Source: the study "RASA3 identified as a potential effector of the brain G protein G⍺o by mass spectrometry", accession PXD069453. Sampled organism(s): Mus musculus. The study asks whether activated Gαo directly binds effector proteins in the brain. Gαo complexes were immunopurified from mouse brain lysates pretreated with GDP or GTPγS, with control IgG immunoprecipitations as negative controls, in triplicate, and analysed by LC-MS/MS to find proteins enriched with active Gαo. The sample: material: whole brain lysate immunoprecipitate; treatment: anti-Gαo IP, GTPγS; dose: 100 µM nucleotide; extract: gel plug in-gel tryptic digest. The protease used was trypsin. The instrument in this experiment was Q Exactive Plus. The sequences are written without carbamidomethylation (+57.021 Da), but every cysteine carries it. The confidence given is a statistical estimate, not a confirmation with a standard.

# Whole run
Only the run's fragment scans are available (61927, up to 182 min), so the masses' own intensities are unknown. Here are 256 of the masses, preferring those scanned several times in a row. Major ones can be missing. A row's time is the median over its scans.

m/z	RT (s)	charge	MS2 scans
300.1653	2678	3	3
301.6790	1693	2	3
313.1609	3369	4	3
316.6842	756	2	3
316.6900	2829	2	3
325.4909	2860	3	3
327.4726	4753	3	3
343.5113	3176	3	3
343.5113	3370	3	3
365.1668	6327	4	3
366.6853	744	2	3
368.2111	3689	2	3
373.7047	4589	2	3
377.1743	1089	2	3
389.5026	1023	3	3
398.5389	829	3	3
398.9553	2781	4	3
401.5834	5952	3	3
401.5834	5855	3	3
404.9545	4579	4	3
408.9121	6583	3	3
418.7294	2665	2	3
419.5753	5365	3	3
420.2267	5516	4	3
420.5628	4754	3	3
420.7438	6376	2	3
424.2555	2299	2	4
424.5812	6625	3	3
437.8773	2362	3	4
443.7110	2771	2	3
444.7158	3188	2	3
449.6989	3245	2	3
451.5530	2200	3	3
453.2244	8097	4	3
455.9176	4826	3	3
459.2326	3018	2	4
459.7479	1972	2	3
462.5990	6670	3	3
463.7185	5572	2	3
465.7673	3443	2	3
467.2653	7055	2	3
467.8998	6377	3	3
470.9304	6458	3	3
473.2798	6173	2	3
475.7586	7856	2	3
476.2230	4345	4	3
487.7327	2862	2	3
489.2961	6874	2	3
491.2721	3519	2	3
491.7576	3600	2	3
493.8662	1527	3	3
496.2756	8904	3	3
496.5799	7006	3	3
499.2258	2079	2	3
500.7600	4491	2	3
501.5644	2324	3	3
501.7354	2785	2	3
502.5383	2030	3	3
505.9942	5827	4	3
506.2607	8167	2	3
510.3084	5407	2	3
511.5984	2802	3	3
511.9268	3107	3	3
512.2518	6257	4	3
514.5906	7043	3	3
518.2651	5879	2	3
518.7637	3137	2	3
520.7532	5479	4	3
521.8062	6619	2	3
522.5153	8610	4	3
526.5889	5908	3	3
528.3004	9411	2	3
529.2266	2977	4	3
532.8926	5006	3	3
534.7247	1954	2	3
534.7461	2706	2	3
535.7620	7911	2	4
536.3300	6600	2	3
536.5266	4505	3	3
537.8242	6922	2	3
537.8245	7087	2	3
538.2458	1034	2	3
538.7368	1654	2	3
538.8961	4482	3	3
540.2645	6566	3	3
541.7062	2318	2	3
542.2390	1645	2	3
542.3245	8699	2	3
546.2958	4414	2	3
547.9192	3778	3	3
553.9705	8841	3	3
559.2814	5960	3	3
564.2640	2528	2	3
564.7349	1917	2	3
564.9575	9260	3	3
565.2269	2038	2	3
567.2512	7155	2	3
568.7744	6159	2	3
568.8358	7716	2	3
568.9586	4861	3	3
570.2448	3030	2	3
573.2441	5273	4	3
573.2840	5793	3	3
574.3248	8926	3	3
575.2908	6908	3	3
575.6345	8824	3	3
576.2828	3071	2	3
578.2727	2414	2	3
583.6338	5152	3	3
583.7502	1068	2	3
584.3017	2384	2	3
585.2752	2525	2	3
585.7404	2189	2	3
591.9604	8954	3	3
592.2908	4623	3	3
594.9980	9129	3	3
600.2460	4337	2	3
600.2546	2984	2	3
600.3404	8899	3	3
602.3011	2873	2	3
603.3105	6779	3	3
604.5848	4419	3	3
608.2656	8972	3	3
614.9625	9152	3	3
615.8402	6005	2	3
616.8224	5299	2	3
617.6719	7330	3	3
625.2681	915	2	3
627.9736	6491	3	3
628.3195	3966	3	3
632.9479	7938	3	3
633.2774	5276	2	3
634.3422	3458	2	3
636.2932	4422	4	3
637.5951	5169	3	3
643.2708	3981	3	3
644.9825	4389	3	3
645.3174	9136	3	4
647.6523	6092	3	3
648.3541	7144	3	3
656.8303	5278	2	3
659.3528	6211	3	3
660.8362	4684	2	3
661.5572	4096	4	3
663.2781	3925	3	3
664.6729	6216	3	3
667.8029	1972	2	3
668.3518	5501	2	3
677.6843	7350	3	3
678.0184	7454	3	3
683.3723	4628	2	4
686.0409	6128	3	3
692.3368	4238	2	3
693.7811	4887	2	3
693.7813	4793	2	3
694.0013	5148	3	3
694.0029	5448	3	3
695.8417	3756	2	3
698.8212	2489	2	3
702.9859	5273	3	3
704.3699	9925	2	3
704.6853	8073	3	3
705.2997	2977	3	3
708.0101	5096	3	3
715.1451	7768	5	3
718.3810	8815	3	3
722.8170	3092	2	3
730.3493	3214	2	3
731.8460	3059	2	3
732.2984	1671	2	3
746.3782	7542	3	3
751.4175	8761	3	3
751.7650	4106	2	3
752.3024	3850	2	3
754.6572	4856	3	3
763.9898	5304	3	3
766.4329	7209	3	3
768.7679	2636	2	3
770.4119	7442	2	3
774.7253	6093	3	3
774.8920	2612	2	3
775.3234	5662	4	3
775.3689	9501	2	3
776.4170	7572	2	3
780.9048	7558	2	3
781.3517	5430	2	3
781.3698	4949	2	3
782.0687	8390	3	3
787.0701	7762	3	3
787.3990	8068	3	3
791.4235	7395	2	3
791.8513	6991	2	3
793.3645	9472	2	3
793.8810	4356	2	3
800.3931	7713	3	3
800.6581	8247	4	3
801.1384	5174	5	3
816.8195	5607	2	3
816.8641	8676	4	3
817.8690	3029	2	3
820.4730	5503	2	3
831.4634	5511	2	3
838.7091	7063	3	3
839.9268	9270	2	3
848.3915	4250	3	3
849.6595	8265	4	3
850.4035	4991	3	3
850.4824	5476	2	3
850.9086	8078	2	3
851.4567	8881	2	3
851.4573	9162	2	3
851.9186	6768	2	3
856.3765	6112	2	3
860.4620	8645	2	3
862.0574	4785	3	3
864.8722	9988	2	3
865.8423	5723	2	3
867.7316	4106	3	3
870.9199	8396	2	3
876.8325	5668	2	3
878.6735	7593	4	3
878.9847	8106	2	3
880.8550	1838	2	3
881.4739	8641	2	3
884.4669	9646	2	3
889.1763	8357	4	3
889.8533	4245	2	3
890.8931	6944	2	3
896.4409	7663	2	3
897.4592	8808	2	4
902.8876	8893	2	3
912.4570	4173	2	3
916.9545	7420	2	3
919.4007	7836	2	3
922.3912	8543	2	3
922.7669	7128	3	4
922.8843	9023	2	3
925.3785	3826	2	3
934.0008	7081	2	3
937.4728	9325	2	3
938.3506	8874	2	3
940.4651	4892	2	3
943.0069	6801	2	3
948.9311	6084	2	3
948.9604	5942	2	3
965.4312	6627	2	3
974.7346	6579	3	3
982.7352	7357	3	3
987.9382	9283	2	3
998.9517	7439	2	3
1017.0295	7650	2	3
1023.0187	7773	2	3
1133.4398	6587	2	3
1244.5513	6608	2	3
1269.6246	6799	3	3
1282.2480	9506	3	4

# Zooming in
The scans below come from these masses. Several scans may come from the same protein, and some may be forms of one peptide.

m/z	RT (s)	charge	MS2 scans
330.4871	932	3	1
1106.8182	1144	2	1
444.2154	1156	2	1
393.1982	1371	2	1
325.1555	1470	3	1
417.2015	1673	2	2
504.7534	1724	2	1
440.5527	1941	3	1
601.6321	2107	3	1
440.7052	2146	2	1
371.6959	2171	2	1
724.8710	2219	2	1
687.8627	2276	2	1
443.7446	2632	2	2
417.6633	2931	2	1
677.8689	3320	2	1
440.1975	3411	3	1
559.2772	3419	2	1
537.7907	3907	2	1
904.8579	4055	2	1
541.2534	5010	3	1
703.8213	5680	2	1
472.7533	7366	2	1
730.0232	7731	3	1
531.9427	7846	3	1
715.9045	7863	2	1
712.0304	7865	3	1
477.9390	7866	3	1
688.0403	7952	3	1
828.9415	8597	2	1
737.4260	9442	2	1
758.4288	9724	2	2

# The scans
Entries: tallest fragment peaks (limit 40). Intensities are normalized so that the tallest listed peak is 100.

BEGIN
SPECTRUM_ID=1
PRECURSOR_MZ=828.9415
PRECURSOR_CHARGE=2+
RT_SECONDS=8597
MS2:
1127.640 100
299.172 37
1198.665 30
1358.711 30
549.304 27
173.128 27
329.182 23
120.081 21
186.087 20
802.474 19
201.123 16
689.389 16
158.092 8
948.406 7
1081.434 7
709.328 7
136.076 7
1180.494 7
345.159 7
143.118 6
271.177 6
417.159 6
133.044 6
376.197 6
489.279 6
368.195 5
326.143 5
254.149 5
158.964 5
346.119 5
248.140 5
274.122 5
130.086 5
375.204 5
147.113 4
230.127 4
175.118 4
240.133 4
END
Peak labels:
175.118,y1
376.197,y3
489.279,y4
689.389,y6
802.474,y7
1127.640,y10
1198.665,y11
1358.711,y12
186.087,b2
299.172,b3
158.092,a2
271.177,a3
173.128,internal IS-CO
201.123,internal IS
274.122,internal LC
345.159,internal ALC
133.044,imm(C(cam))
Likeliest peptide: NALCAPEVISLINSR (very strong, 99%)

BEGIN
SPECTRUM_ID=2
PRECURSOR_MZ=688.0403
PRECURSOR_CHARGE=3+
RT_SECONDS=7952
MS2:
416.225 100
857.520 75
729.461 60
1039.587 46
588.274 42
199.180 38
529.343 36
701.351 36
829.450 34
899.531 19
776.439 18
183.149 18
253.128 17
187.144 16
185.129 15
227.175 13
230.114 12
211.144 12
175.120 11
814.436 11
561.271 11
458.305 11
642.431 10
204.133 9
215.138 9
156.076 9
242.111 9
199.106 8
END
Peak labels:
175.120,y1
416.225,y4
588.274,y6
701.351,y7
814.436,y8
776.439,b8
242.111,internal PSG
Likeliest peptide: AGHNVIALVGGSTALLGDPSGR (strong, 90%)

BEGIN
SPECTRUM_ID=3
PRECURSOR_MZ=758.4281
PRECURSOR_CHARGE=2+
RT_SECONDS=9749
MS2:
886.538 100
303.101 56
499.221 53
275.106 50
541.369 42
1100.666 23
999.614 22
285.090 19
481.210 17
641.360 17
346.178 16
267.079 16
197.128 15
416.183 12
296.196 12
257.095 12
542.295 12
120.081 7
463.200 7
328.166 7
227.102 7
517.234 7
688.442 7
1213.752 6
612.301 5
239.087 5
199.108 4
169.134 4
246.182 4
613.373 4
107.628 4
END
Peak labels:
246.182,y2
541.369,y5
688.442,y6
886.538,y8
999.614,y9
1100.666,y10
1213.752,y11
303.101,b2
416.183,b3
517.234,b4
285.090,b2-H2O
499.221,b4-H2O
612.301,b5-H2O
275.106,a2
169.134,internal PV-CO
197.128,internal PV
199.108,internal PT
296.196,internal PVV
328.166,internal MLT-H2O
346.178,internal MLT
542.295,internal PTFPV
641.360,internal PTFPVV
120.081,imm(F)
Likeliest peptide: (+42.01)-EMLTLPTFPVVVK (strong, 85%)

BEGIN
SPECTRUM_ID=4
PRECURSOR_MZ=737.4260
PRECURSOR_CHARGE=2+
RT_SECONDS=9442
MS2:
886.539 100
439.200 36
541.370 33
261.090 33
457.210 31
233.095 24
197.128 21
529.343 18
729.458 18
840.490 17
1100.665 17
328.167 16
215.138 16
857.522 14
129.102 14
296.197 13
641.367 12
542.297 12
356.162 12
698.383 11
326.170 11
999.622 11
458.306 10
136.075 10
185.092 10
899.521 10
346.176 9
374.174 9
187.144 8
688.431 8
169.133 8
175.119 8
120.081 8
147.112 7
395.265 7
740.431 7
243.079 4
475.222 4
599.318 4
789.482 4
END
Compared with scan 3, this peptide measures about 42.00 Da lighter. Recurring here: that scan's y5, y6, y8, y9 and y10. Moved by the same mass: that scan's b2 to 261.090, b3 to 374.174, b4 to 475.222.
Peak labels:
147.112,y1
541.370,y5
688.431,y6
789.482,y7
886.539,y8
999.622,y9
1100.665,y10
261.090,b2
374.174,b3
475.222,b4
129.102,y1-H2O
243.079,b2-H2O
356.162,b3-H2O
457.210,b4-H2O
233.095,a2
346.176,a3
169.133,internal PV-CO
187.144,internal LT-CO
197.128,internal PV
215.138,internal LT
296.197,internal PVV
395.265,internal PVVV
542.297,internal PTFPV
641.367,internal PTFPVV
120.081,imm(F)
Likeliest peptide: EMLTLPTFPVVVK (very strong, 99%)

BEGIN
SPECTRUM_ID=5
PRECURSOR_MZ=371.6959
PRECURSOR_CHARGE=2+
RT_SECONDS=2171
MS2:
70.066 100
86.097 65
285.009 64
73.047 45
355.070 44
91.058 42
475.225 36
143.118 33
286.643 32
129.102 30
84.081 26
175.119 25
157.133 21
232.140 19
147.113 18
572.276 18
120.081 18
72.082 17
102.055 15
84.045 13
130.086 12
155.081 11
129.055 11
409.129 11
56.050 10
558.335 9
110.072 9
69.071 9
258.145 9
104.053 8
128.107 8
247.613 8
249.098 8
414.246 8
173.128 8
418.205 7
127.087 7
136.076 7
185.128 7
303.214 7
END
Peak labels:
175.119,y1
232.140,y2
418.205,y4
475.225,y5
572.276,y6
286.643,y6^2
143.118,a2
70.066,imm(P)
86.097,imm(L/I)
Likeliest peptide: GLPGADGR (very strong, 99%)

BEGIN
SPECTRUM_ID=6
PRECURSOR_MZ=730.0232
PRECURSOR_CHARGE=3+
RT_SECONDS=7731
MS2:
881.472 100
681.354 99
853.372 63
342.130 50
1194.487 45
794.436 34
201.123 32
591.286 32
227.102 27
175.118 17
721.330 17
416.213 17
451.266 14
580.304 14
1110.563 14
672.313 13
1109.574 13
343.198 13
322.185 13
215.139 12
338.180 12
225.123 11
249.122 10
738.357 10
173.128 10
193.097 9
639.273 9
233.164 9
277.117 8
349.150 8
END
Peak labels:
175.118,y1
338.180,y2
451.266,y3
580.304,y4
681.354,y5
794.436,y6
881.472,y7
1109.574,y9
639.273,b5
738.357,b6
853.372,b7
1194.487,b10
721.330,b6-NH3
173.128,internal IS-CO
201.123,internal IS
215.139,internal IT
227.102,internal PE
342.130,internal DPE
Likeliest peptide: KEYAM(+15.99)VDPEDISITELYR (very strong, 99%)

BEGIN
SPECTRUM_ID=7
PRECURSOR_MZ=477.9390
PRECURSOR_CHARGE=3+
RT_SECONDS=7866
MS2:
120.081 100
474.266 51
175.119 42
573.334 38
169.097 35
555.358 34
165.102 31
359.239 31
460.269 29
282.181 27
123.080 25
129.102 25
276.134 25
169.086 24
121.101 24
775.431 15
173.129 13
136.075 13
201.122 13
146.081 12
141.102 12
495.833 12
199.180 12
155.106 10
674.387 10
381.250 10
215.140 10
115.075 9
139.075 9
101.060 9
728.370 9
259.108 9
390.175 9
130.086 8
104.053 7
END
Peak labels:
175.119,y1
359.239,y3
474.266,y4
573.334,y5
674.387,y6
775.431,y7
276.134,b2
259.108,b2-NH3
141.102,internal PA-CO
169.097,internal PA
173.129,internal VT-CO
201.122,internal VT
282.181,internal PAL
381.250,internal PALV
120.081,imm(F)
Likeliest peptide: FQPALVTTVDALR at M+1 (very strong, 99%)

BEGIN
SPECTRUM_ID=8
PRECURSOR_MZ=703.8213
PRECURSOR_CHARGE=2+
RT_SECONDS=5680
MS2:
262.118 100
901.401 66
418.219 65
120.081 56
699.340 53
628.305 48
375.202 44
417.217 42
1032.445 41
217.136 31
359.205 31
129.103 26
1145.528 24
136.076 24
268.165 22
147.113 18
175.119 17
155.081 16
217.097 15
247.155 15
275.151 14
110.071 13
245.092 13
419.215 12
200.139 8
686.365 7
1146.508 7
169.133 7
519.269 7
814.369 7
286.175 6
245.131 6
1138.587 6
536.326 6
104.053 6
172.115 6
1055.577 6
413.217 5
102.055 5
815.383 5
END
Peak labels:
175.119,y1
359.205,y3
628.305,y6
699.340,y7
814.369,y8
901.401,y9
1032.445,y10
1145.528,y11
262.118,b2
375.202,b3
245.092,b2-NH3
155.081,internal PG
217.136,internal LM-CO
245.131,internal LM
104.053,imm(M)
120.081,imm(F)
Likeliest peptide: FNLMSDAPGDSPR (very strong, 99%)

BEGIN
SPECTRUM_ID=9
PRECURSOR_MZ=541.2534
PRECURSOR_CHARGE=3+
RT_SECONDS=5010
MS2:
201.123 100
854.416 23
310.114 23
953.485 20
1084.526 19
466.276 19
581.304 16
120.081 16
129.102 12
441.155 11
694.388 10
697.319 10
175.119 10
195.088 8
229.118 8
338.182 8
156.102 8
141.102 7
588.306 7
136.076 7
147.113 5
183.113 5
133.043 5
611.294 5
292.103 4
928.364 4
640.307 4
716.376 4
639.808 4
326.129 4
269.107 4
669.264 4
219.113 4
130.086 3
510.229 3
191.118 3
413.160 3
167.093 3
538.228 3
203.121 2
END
Peak labels:
175.119,y1
338.182,y2
466.276,y3
581.304,y4
694.388,y5
854.416,y6
953.485,y7
1084.526,y8
611.294,y9^2
639.808,y10^2
697.319,y11^2
229.118,b2
538.228,b5
669.264,b6
928.364,b8
201.123,a2
510.229,a5
167.093,internal GH-CO
195.088,internal GH
269.107,internal HM
310.114,internal DGH
326.129,internal GHM
441.155,internal DGHM
133.043,imm(C(cam))
136.076,imm(Y)
640.307,y10^2 isotope
Likeliest peptide: DIDGHMVCLDKYR (very strong, 99%)

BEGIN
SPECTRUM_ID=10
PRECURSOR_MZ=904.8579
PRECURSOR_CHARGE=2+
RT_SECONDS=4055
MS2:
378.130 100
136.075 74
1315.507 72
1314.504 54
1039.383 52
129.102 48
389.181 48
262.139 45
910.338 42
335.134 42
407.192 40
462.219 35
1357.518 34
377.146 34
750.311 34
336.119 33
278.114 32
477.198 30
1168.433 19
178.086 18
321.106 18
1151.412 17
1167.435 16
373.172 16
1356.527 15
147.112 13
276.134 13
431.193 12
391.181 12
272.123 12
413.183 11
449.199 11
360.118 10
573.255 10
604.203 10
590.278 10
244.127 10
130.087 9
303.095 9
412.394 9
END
Peak labels: no ion series assigned
Likeliest peptide: no reliable match

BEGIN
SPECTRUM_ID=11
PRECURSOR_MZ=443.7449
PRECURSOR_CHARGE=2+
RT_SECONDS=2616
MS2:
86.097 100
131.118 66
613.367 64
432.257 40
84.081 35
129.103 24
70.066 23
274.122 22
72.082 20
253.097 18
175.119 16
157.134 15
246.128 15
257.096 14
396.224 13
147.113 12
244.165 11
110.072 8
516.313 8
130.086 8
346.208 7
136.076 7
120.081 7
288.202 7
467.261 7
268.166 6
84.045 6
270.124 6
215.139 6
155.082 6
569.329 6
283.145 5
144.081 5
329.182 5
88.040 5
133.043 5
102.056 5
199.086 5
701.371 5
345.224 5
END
Peak labels:
147.113,y1
346.208,y3
516.313,y5
613.367,y6
274.122,b2
129.103,y1-H2O
130.086,y1-NH3
329.182,y3-NH3
246.128,a2
155.082,internal PG
268.166,internal PGI
396.224,internal PGIQ
467.261,internal PGIQA
70.066,imm(P)
84.045,imm(Q-NH3)
84.081,imm(K-NH3)
86.097,imm(L/I)
133.043,imm(C(cam))
Likeliest peptide: LCPGIQAK (very strong, 98%)

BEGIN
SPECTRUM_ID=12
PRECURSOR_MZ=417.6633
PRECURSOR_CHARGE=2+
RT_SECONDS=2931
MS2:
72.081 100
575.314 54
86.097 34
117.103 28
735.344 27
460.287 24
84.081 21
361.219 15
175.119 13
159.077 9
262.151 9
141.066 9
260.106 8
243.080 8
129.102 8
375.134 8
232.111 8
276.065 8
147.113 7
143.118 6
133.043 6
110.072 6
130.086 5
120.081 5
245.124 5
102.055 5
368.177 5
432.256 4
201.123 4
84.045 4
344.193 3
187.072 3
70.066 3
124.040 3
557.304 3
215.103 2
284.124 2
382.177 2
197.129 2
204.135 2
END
Peak labels: no ion series assigned
Likeliest peptide: unknown

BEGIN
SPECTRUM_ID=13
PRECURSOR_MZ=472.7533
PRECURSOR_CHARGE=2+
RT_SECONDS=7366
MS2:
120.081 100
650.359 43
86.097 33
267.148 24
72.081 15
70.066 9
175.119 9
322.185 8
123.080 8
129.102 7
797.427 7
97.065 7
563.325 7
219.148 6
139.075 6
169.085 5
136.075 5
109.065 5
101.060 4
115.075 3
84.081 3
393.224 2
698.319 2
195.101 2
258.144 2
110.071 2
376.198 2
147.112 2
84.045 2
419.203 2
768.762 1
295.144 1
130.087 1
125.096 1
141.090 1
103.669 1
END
Peak labels:
175.119,y1
393.224,y3
563.325,y5
650.359,y6
797.427,y7
295.144,b2
376.198,y3-NH3
267.148,a2
258.144,internal SGI
86.097,imm(L/I)
120.081,imm(F)
Likeliest peptide: FFSGIFAR (very strong, 98%)

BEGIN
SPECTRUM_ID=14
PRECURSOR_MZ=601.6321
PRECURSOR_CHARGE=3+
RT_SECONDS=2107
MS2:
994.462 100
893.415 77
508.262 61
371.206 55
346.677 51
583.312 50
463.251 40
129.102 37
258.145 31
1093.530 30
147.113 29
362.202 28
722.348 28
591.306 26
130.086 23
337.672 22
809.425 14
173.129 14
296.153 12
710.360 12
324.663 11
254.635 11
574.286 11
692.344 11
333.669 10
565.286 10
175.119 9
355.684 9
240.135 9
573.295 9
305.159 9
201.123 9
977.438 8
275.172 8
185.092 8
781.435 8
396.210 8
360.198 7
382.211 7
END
Peak labels:
147.113,y1
275.172,y2
362.202,y3
463.251,y4
591.306,y5
722.348,y6
893.415,y8
994.462,y9
1093.530,y10
371.206,b3
508.262,b4
254.635,b4^2
305.159,b5^2
710.360,b6
355.684,b6^2
809.425,b7
129.102,y1-H2O
130.086,y1-NH3
258.145,y2-NH3
573.295,y5-H2O
574.286,y5-NH3
977.438,y9-NH3
692.344,b6-H2O
346.677,b6-H2O^2
396.210,b7-H2O^2
781.435,a7
173.129,internal TV-CO
201.123,internal TV
Likeliest peptide: RVDHTTVTGNMQTSQK (very strong, 99%)

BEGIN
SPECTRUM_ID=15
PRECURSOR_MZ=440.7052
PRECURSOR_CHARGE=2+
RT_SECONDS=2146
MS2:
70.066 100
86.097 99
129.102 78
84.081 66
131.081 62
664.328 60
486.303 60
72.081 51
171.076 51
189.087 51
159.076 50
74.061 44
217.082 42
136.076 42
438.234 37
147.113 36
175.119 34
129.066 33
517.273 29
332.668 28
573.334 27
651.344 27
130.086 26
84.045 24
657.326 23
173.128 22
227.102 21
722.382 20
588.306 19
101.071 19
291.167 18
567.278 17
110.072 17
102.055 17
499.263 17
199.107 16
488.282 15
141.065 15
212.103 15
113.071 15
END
Peak labels:
147.113,y1
291.167,y3
438.234,y4
567.278,y5
664.328,y6
332.668,y6^2
217.082,b2
129.102,y1-H2O
130.086,y1-NH3
74.061,a1
189.087,a2
70.066,imm(P)
84.045,imm(E-H2O)
84.081,imm(K-NH3)
102.055,imm(E)
Likeliest peptide: TDPEFSGK (very strong, 99%)

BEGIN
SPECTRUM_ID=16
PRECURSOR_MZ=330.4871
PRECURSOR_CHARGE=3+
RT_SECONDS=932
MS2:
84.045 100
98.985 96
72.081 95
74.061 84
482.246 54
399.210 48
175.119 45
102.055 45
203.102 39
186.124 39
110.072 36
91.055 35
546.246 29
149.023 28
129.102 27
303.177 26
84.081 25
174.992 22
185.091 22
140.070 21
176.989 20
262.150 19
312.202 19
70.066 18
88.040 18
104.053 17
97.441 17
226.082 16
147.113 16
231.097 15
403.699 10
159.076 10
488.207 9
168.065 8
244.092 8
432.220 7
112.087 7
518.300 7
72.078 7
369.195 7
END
Peak labels:
175.119,y1
262.150,y2
399.210,y3
546.246,y4
231.097,b2
482.246,y4-CH4SO
74.061,a1
203.102,a2
72.081,imm(V)
84.045,imm(E-H2O)
102.055,imm(E)
104.053,imm(M)
110.072,imm(H)
112.087,imm(R-NH3)
Likeliest peptide: TENVM(+15.99)HSR (very strong, 99%)

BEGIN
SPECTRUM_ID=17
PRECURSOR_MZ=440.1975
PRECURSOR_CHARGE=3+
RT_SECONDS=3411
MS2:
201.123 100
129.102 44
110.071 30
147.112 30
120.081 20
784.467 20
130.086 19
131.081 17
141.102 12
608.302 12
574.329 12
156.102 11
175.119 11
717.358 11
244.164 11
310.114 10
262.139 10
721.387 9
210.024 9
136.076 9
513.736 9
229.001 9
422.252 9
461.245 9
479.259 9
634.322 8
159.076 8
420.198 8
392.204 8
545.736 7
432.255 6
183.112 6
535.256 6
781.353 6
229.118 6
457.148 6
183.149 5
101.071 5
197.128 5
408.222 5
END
Relative to scan 9, this peptide measures about 303.17 Da lighter. Shared peaks include scan 9's b2. Shifted by that mass, divided by the ion's charge: scan 9's y8 to 781.353 (y6 here), y11^2 to 545.736 (y9^2 here).
Peak labels:
147.112,y1
262.139,y2
535.256,y4
634.322,y5
781.353,y6
545.736,y9^2
229.118,b2
129.102,y1-H2O
130.086,y1-NH3
717.358,y6-CH4SO
513.736,y9-CH4SO^2
201.123,a2
310.114,internal DGH
457.148,internal DGHM(+15.99)
110.071,imm(H)
Likeliest peptide: DIDGHM(+15.99)VCLDK (very strong, 99%)

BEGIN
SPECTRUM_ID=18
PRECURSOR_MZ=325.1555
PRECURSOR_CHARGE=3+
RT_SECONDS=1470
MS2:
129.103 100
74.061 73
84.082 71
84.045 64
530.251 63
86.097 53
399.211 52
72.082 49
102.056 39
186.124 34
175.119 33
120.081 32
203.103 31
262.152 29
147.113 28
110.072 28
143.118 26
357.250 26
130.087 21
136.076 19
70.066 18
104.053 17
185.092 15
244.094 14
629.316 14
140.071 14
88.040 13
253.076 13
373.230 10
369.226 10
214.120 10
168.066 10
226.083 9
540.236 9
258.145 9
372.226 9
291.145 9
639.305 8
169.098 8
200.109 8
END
Relative to scan 16, the neutral mass is about 15.99 Da lighter. The peaks in common include scan 16's y1, y2 and y3. Moved by the same mass: that scan's y4 to 530.251.
Peak labels:
175.119,y1
262.152,y2
399.211,y3
200.109,y3^2
530.251,y4
629.316,y5
74.061,a1
203.103,a2
72.082,imm(V)
84.045,imm(E-H2O)
102.056,imm(E)
104.053,imm(M)
110.072,imm(H)
Likeliest peptide: TENVMHSR (very strong, 99%)

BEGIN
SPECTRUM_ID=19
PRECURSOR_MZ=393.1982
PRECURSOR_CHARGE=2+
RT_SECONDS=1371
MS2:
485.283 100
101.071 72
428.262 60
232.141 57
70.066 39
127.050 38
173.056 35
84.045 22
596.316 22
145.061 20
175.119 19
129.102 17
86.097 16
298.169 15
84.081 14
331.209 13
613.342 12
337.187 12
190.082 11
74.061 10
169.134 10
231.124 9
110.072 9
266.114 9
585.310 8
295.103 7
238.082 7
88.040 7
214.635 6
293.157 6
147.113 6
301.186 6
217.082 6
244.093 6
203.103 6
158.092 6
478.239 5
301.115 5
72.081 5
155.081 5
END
Peak labels:
175.119,y1
232.141,y2
331.209,y3
428.262,y4
214.635,y4^2
485.283,y5
613.342,y6
173.056,b2
301.115,b3
158.092,y1-NH3
596.316,y6-NH3
145.061,a2
155.081,internal GP
244.093,internal DQ
70.066,imm(P)
72.081,imm(V)
84.045,imm(Q-NH3)
88.040,imm(D)
101.071,imm(Q)
Likeliest peptide: GDQGPVGR (very strong, 99%)

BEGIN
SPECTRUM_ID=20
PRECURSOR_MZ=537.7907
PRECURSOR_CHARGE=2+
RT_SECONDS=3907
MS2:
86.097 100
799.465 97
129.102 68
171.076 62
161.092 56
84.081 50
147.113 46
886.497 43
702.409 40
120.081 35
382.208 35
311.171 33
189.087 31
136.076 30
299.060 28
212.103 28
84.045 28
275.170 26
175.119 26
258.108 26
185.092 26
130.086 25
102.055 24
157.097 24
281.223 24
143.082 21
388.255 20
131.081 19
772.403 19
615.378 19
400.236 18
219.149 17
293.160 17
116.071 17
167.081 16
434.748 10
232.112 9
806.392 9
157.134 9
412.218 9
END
Peak labels:
147.113,y1
275.170,y3
388.255,y4
615.378,y6
702.409,y7
799.465,y8
400.236,y8^2
886.497,y9
189.087,b2
129.102,y1-H2O
130.086,y1-NH3
434.748,y9-H2O^2
171.076,b2-H2O
258.108,b3-H2O
161.092,a2
157.097,internal SP-CO
167.081,internal SP-H2O
185.092,internal SP
412.218,internal PSNL
84.081,imm(K-NH3)
86.097,imm(L/I)
Likeliest peptide: TSSPSNLLGAK (very strong, 99%)

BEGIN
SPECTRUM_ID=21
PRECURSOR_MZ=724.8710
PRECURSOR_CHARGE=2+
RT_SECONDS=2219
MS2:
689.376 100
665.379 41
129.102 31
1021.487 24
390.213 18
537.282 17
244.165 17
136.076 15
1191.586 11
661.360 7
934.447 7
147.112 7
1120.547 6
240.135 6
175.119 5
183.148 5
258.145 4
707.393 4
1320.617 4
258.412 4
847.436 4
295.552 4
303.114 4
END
Peak labels:
175.119,y1
661.360,y7
847.436,y9
934.447,y10
1021.487,y11
1120.547,y12
1191.586,y13
1320.617,y14
258.145,b2
240.135,b2-H2O
Likeliest peptide: KEAVSSGEGGSVSVR (very strong, 99%)

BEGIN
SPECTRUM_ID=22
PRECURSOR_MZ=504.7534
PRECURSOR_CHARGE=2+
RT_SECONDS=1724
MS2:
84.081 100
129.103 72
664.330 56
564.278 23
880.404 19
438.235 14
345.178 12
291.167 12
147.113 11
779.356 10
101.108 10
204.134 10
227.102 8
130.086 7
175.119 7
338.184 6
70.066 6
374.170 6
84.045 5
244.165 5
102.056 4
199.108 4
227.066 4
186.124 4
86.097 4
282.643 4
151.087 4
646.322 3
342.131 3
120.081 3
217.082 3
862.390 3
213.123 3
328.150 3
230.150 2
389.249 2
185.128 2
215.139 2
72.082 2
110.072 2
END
Against scan 15, the neutral mass is about 128.10 Da heavier. Shared peaks include scan 15's y1, y3, y4 and y6. Shifted by that mass: that scan's b2 to 345.178 (b3 here).
Peak labels:
147.113,y1
204.134,y2
291.167,y3
438.235,y4
664.330,y6
779.356,y7
880.404,y8
230.150,b2
345.178,b3
862.390,b8
129.103,y1-H2O
130.086,y1-NH3
186.124,y2-H2O
646.322,y6-H2O
213.123,b2-NH3
328.150,b3-NH3
101.108,a1
199.108,internal PE-CO
217.082,internal TD
227.102,internal PE
342.131,internal DPE
374.170,internal PEF
70.066,imm(P)
84.045,imm(E-H2O)
84.081,imm(K-NH3)
102.056,imm(E)
120.081,imm(F)
Likeliest peptide: KTDPEFSGK (very strong, 99%)

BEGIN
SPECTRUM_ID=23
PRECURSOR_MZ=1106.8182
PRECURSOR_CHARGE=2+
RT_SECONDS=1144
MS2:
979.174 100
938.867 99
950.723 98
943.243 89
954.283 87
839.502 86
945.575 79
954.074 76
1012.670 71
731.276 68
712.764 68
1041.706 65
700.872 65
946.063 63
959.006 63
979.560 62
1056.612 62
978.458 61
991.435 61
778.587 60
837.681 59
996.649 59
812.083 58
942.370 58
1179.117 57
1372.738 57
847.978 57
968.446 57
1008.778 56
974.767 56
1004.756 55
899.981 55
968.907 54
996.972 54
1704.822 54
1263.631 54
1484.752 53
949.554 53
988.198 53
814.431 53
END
Peak labels: no ion series assigned
Likeliest peptide: not identified

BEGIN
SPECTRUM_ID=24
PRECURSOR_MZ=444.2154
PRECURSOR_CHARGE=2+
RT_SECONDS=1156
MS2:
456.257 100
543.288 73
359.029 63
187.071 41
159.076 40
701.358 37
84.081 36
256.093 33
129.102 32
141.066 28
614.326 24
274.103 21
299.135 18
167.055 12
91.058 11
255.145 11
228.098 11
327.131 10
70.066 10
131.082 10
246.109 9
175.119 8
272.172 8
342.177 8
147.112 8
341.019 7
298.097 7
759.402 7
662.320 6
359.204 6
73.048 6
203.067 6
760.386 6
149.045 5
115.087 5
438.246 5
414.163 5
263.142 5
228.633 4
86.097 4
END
Peak labels:
175.119,y1
272.172,y2
359.204,y3
456.257,y4
228.633,y4^2
543.288,y5
614.326,y6
701.358,y7
187.071,b2
274.103,b3
255.145,y2-NH3
342.177,y3-NH3
438.246,y4-H2O
263.142,y5-H2O^2
256.093,b3-H2O
327.131,b4-H2O
414.163,b5-H2O
159.076,a2
246.109,a3
203.067,internal DS
70.066,imm(P)
Likeliest peptide: ADSASPSPR (very strong, 99%)

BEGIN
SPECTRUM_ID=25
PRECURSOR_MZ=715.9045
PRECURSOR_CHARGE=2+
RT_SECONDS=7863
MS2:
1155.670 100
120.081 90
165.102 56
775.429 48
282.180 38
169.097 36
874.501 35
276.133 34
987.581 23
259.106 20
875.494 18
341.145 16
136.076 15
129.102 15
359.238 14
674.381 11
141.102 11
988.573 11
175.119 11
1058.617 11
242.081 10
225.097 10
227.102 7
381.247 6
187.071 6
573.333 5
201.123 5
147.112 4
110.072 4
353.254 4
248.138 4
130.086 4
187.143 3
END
Peak labels:
175.119,y1
359.238,y3
573.333,y5
674.381,y6
775.429,y7
874.501,y8
987.581,y9
1058.617,y10
1155.670,y11
276.133,b2
259.106,b2-NH3
248.138,a2
141.102,internal PA-CO
169.097,internal PA
187.071,internal DA
201.123,internal VT
282.180,internal PAL
381.247,internal PALV
120.081,imm(F)
Likeliest peptide: FQPALVTTVDALR (very strong, 99%)

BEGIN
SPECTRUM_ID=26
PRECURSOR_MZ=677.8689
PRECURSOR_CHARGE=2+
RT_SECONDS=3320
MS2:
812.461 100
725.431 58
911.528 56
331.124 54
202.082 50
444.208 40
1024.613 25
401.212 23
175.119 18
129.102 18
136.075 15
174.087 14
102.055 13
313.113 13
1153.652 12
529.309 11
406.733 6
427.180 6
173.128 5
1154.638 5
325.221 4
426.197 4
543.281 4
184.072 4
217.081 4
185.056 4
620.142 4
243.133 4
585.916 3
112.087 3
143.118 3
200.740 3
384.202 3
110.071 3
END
Peak labels:
175.119,y1
401.212,y3
529.309,y4
725.431,y6
812.461,y7
406.733,y7^2
911.528,y8
1024.613,y9
1153.652,y10
202.082,b2
331.124,b3
444.208,b4
543.281,b5
184.072,b2-H2O
185.056,b2-NH3
313.113,b3-H2O
426.197,b4-H2O
427.180,b4-NH3
174.087,a2
217.081,internal SE
243.133,internal EL
325.221,internal PVK
102.055,imm(E)
112.087,imm(R-NH3)
Likeliest peptide: NSELVSPVKPER (very strong, 99%)

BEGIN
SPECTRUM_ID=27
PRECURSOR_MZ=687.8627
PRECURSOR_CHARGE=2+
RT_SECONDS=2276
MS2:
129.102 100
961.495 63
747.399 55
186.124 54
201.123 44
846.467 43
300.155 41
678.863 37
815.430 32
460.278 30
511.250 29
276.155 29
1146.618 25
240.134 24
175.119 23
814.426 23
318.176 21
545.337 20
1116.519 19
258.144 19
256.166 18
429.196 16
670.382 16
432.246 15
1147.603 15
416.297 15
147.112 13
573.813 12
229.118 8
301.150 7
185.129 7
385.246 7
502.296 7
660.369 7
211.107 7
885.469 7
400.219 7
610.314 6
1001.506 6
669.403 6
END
Peak labels:
175.119,y1
416.297,y3
545.337,y4
660.369,y5
747.399,y6
846.467,y7
961.495,y8
1146.618,y10
573.813,y10^2
229.118,b2
211.107,b2-H2O
511.250,b5-H2O
610.314,b6-H2O
201.123,a2
258.144,a3
678.863,parent-H2O^2
186.124,internal GK
301.150,internal GKD
400.219,internal VGKD
Likeliest peptide: EVGKDVSDEKLR (very strong, 99%)

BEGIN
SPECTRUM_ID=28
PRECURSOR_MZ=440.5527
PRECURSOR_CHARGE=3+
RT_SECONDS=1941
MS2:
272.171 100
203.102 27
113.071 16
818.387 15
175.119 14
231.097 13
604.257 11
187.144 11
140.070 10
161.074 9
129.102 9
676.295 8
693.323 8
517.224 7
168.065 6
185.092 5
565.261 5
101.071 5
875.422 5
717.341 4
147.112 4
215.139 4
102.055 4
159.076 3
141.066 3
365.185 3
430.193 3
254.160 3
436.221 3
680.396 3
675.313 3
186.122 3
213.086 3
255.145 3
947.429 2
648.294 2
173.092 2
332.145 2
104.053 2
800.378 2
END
Peak labels:
175.119,y1
272.171,y2
875.422,y8
231.097,b2
332.145,b3
254.160,y2-H2O
255.145,y2-NH3
213.086,b2-H2O
203.102,a2
186.122,internal GK
187.144,internal TL-CO
215.139,internal TL
430.193,internal GKED
102.055,imm(E)
Likeliest peptide: TETLSSGKEDPR (strong, 90%)

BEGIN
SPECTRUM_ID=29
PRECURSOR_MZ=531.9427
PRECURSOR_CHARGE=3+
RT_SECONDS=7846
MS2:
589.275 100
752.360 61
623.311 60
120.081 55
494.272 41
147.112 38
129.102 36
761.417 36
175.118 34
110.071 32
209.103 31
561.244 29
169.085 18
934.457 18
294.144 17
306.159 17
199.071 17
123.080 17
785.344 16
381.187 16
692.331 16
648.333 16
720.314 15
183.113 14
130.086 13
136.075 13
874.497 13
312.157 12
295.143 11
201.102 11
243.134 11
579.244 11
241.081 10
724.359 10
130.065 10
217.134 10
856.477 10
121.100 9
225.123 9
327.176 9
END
Peak labels:
175.118,y1
306.159,y2
589.275,y5
295.143,y5^2
720.314,y6
648.333,b6
761.417,b7
874.497,b8
724.359,y13-H2O^2
494.272,b9-H2O^2
120.081,imm(F)
Likeliest peptide: KLGFSDIIMPGEMR (strong, 90%)

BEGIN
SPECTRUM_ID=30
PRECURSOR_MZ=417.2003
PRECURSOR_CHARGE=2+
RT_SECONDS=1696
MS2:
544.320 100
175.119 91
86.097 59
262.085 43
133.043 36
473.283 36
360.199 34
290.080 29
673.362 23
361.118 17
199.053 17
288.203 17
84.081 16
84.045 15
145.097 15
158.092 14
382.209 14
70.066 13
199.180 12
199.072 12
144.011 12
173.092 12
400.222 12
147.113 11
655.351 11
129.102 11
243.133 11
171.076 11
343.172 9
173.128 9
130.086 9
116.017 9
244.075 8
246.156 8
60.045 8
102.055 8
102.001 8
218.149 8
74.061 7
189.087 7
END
Peak labels:
175.119,y1
246.156,y2
360.199,y3
473.283,y4
544.320,y5
673.362,y6
290.080,b2
361.118,b3
158.092,y1-NH3
343.172,y3-NH3
655.351,y6-H2O
133.043,a1
262.085,a2
84.045,imm(E-H2O)
86.097,imm(L/I)
102.055,imm(E)
Likeliest peptide: CEAINAR (very strong, 99%)

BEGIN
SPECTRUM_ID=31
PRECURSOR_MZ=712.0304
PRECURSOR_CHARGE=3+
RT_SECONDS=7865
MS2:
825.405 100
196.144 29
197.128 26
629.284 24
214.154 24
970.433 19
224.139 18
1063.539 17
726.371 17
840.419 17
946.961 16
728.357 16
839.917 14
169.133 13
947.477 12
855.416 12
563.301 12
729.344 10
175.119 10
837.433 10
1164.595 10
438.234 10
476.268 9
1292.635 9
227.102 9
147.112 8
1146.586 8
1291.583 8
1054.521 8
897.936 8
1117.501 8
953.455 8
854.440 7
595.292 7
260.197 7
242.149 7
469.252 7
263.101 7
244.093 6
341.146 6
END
Peak labels:
175.119,y1
469.252,y3
629.284,y4
728.357,y5
825.405,y6
953.455,y7
1054.521,y8
839.917,y13^2
946.961,y15^2
242.149,b2
476.268,b8^2
224.139,b2-H2O
438.234,b4-H2O
837.433,b7-NH3
1063.539,b9-NH3
1164.595,b10-NH3
1292.635,b11-NH3
897.936,b15-H2O^2
214.154,a2
169.133,internal PV-CO
197.128,internal PV
227.102,internal EP
840.419,y13^2 isotope
Likeliest peptide: QLVDIREPETQPVCFFR (very strong, 99%)

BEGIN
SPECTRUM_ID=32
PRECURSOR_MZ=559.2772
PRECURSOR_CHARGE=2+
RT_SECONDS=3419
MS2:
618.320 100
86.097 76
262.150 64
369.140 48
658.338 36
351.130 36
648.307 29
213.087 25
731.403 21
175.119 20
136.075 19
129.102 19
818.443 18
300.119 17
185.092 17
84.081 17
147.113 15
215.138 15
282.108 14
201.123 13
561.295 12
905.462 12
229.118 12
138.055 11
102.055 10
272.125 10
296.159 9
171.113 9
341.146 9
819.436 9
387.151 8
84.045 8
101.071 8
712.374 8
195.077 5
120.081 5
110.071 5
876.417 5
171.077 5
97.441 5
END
Peak labels:
175.119,y1
262.150,y2
561.295,y5
618.320,y6
731.403,y7
818.443,y8
905.462,y9
213.087,b2
300.119,b3
387.151,b4
195.077,b2-H2O
282.108,b3-H2O
369.140,b4-H2O
185.092,a2
272.125,a3
171.113,internal IG
201.123,internal SI
229.118,internal ID
84.045,imm(E-H2O)
86.097,imm(L/I)
102.055,imm(E)
Likeliest peptide: (+26.02)-EGSSIGAIDSR (strong, 85%)

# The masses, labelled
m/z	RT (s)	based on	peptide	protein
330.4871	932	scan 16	TENVM(+15.99)HSR	Gprin1
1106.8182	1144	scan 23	unknown	-
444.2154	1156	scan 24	ADSASPSPR	Gprin1
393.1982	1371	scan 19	GDQGPVGR	Col1a2
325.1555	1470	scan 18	TENVMHSR	Gprin1
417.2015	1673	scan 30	CEAINAR	Icam5
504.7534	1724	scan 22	KTDPEFSGK	Gprin1
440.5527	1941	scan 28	TETLSSGKEDPR	Gprin1
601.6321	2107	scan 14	RVDHTTVTGNMQTSQK	Gprin1
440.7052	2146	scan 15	TDPEFSGK	Gprin1
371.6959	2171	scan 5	GLPGADGR	Col1a2
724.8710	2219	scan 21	KEAVSSGEGGSVSVR	Gprin1
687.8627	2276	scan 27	EVGKDVSDEKLR	Cs
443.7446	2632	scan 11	LCPGIQAK	Abhd12
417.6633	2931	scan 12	unknown	-
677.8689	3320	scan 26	NSELVSPVKPER	Gprin1
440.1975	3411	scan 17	DIDGHM(+15.99)VCLDK	Gpx4
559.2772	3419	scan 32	(+26.02)-EGSSIGAIDSR	Cs
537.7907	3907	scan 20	TSSPSNLLGAK	P2ry12
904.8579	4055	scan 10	unknown	-
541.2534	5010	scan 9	DIDGHMVCLDKYR	Gpx4
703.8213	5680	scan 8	FNLMSDAPGDSPR	Pcdh1
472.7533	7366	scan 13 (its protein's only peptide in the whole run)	FFSGIFAR	Agap1 (rests on one peptide)
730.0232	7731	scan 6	KEYAM(+15.99)VDPEDISITELYR	Dock4
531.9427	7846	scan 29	KLGFSDIIMPGEMR	Dock4
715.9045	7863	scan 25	FQPALVTTVDALR	Usp24
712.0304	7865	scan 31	QLVDIREPETQPVCFFR	Icam5
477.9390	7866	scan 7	FQPALVTTVDALR at M+1	Usp24
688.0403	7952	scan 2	AGHNVIALVGGSTALLGDPSGR	Yars2
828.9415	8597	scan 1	NALCAPEVISLINSR	Faf2
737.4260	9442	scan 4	EMLTLPTFPVVVK	Syn2
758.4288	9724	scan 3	(+42.01)-EMLTLPTFPVVVK	Syn2

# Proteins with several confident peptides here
- Scans 5 and 19: 2 peptides of Collagen alpha-2(I) chain (Col1a2, Q01149). These scans cover residues 412-419 and 829-836 of its 1372 residues.
- Scans 6 and 29: 2 peptides of Dedicator of cytokinesis protein 4 (Dock4, P59764). These scans cover residues 165-182 and 388-401 of its 1978 residues.
- Scans 9 and 17: 2 peptides of Phospholipid hydroperoxide glutathione peroxidase GPX4 (Gpx4, O70325). These scans cover residues 48-60 of its 197 residues.
- Scans 14, 15, 16, 18, 21, 22, 24, 26 and 28: 8 peptides of G protein-regulated inducer of neurite outgrowth 1 (Gprin1, Q3UNH4). These scans cover residues 206-213, 246-254, 311-325, 364-375, 389-400, 404-419 and 616-624 of its 932 residues.
- Scans 27 and 32: 2 peptides of Citrate synthase, mitochondrial (Cs, Q9CZU6). These scans cover residues 223-233 and 318-329 of its 464 residues.
- Scans 30 and 31: 2 peptides of Intercellular adhesion molecule 5 (Icam5, Q60625). These scans cover residues 86-102 and 551-557 of its 917 residues.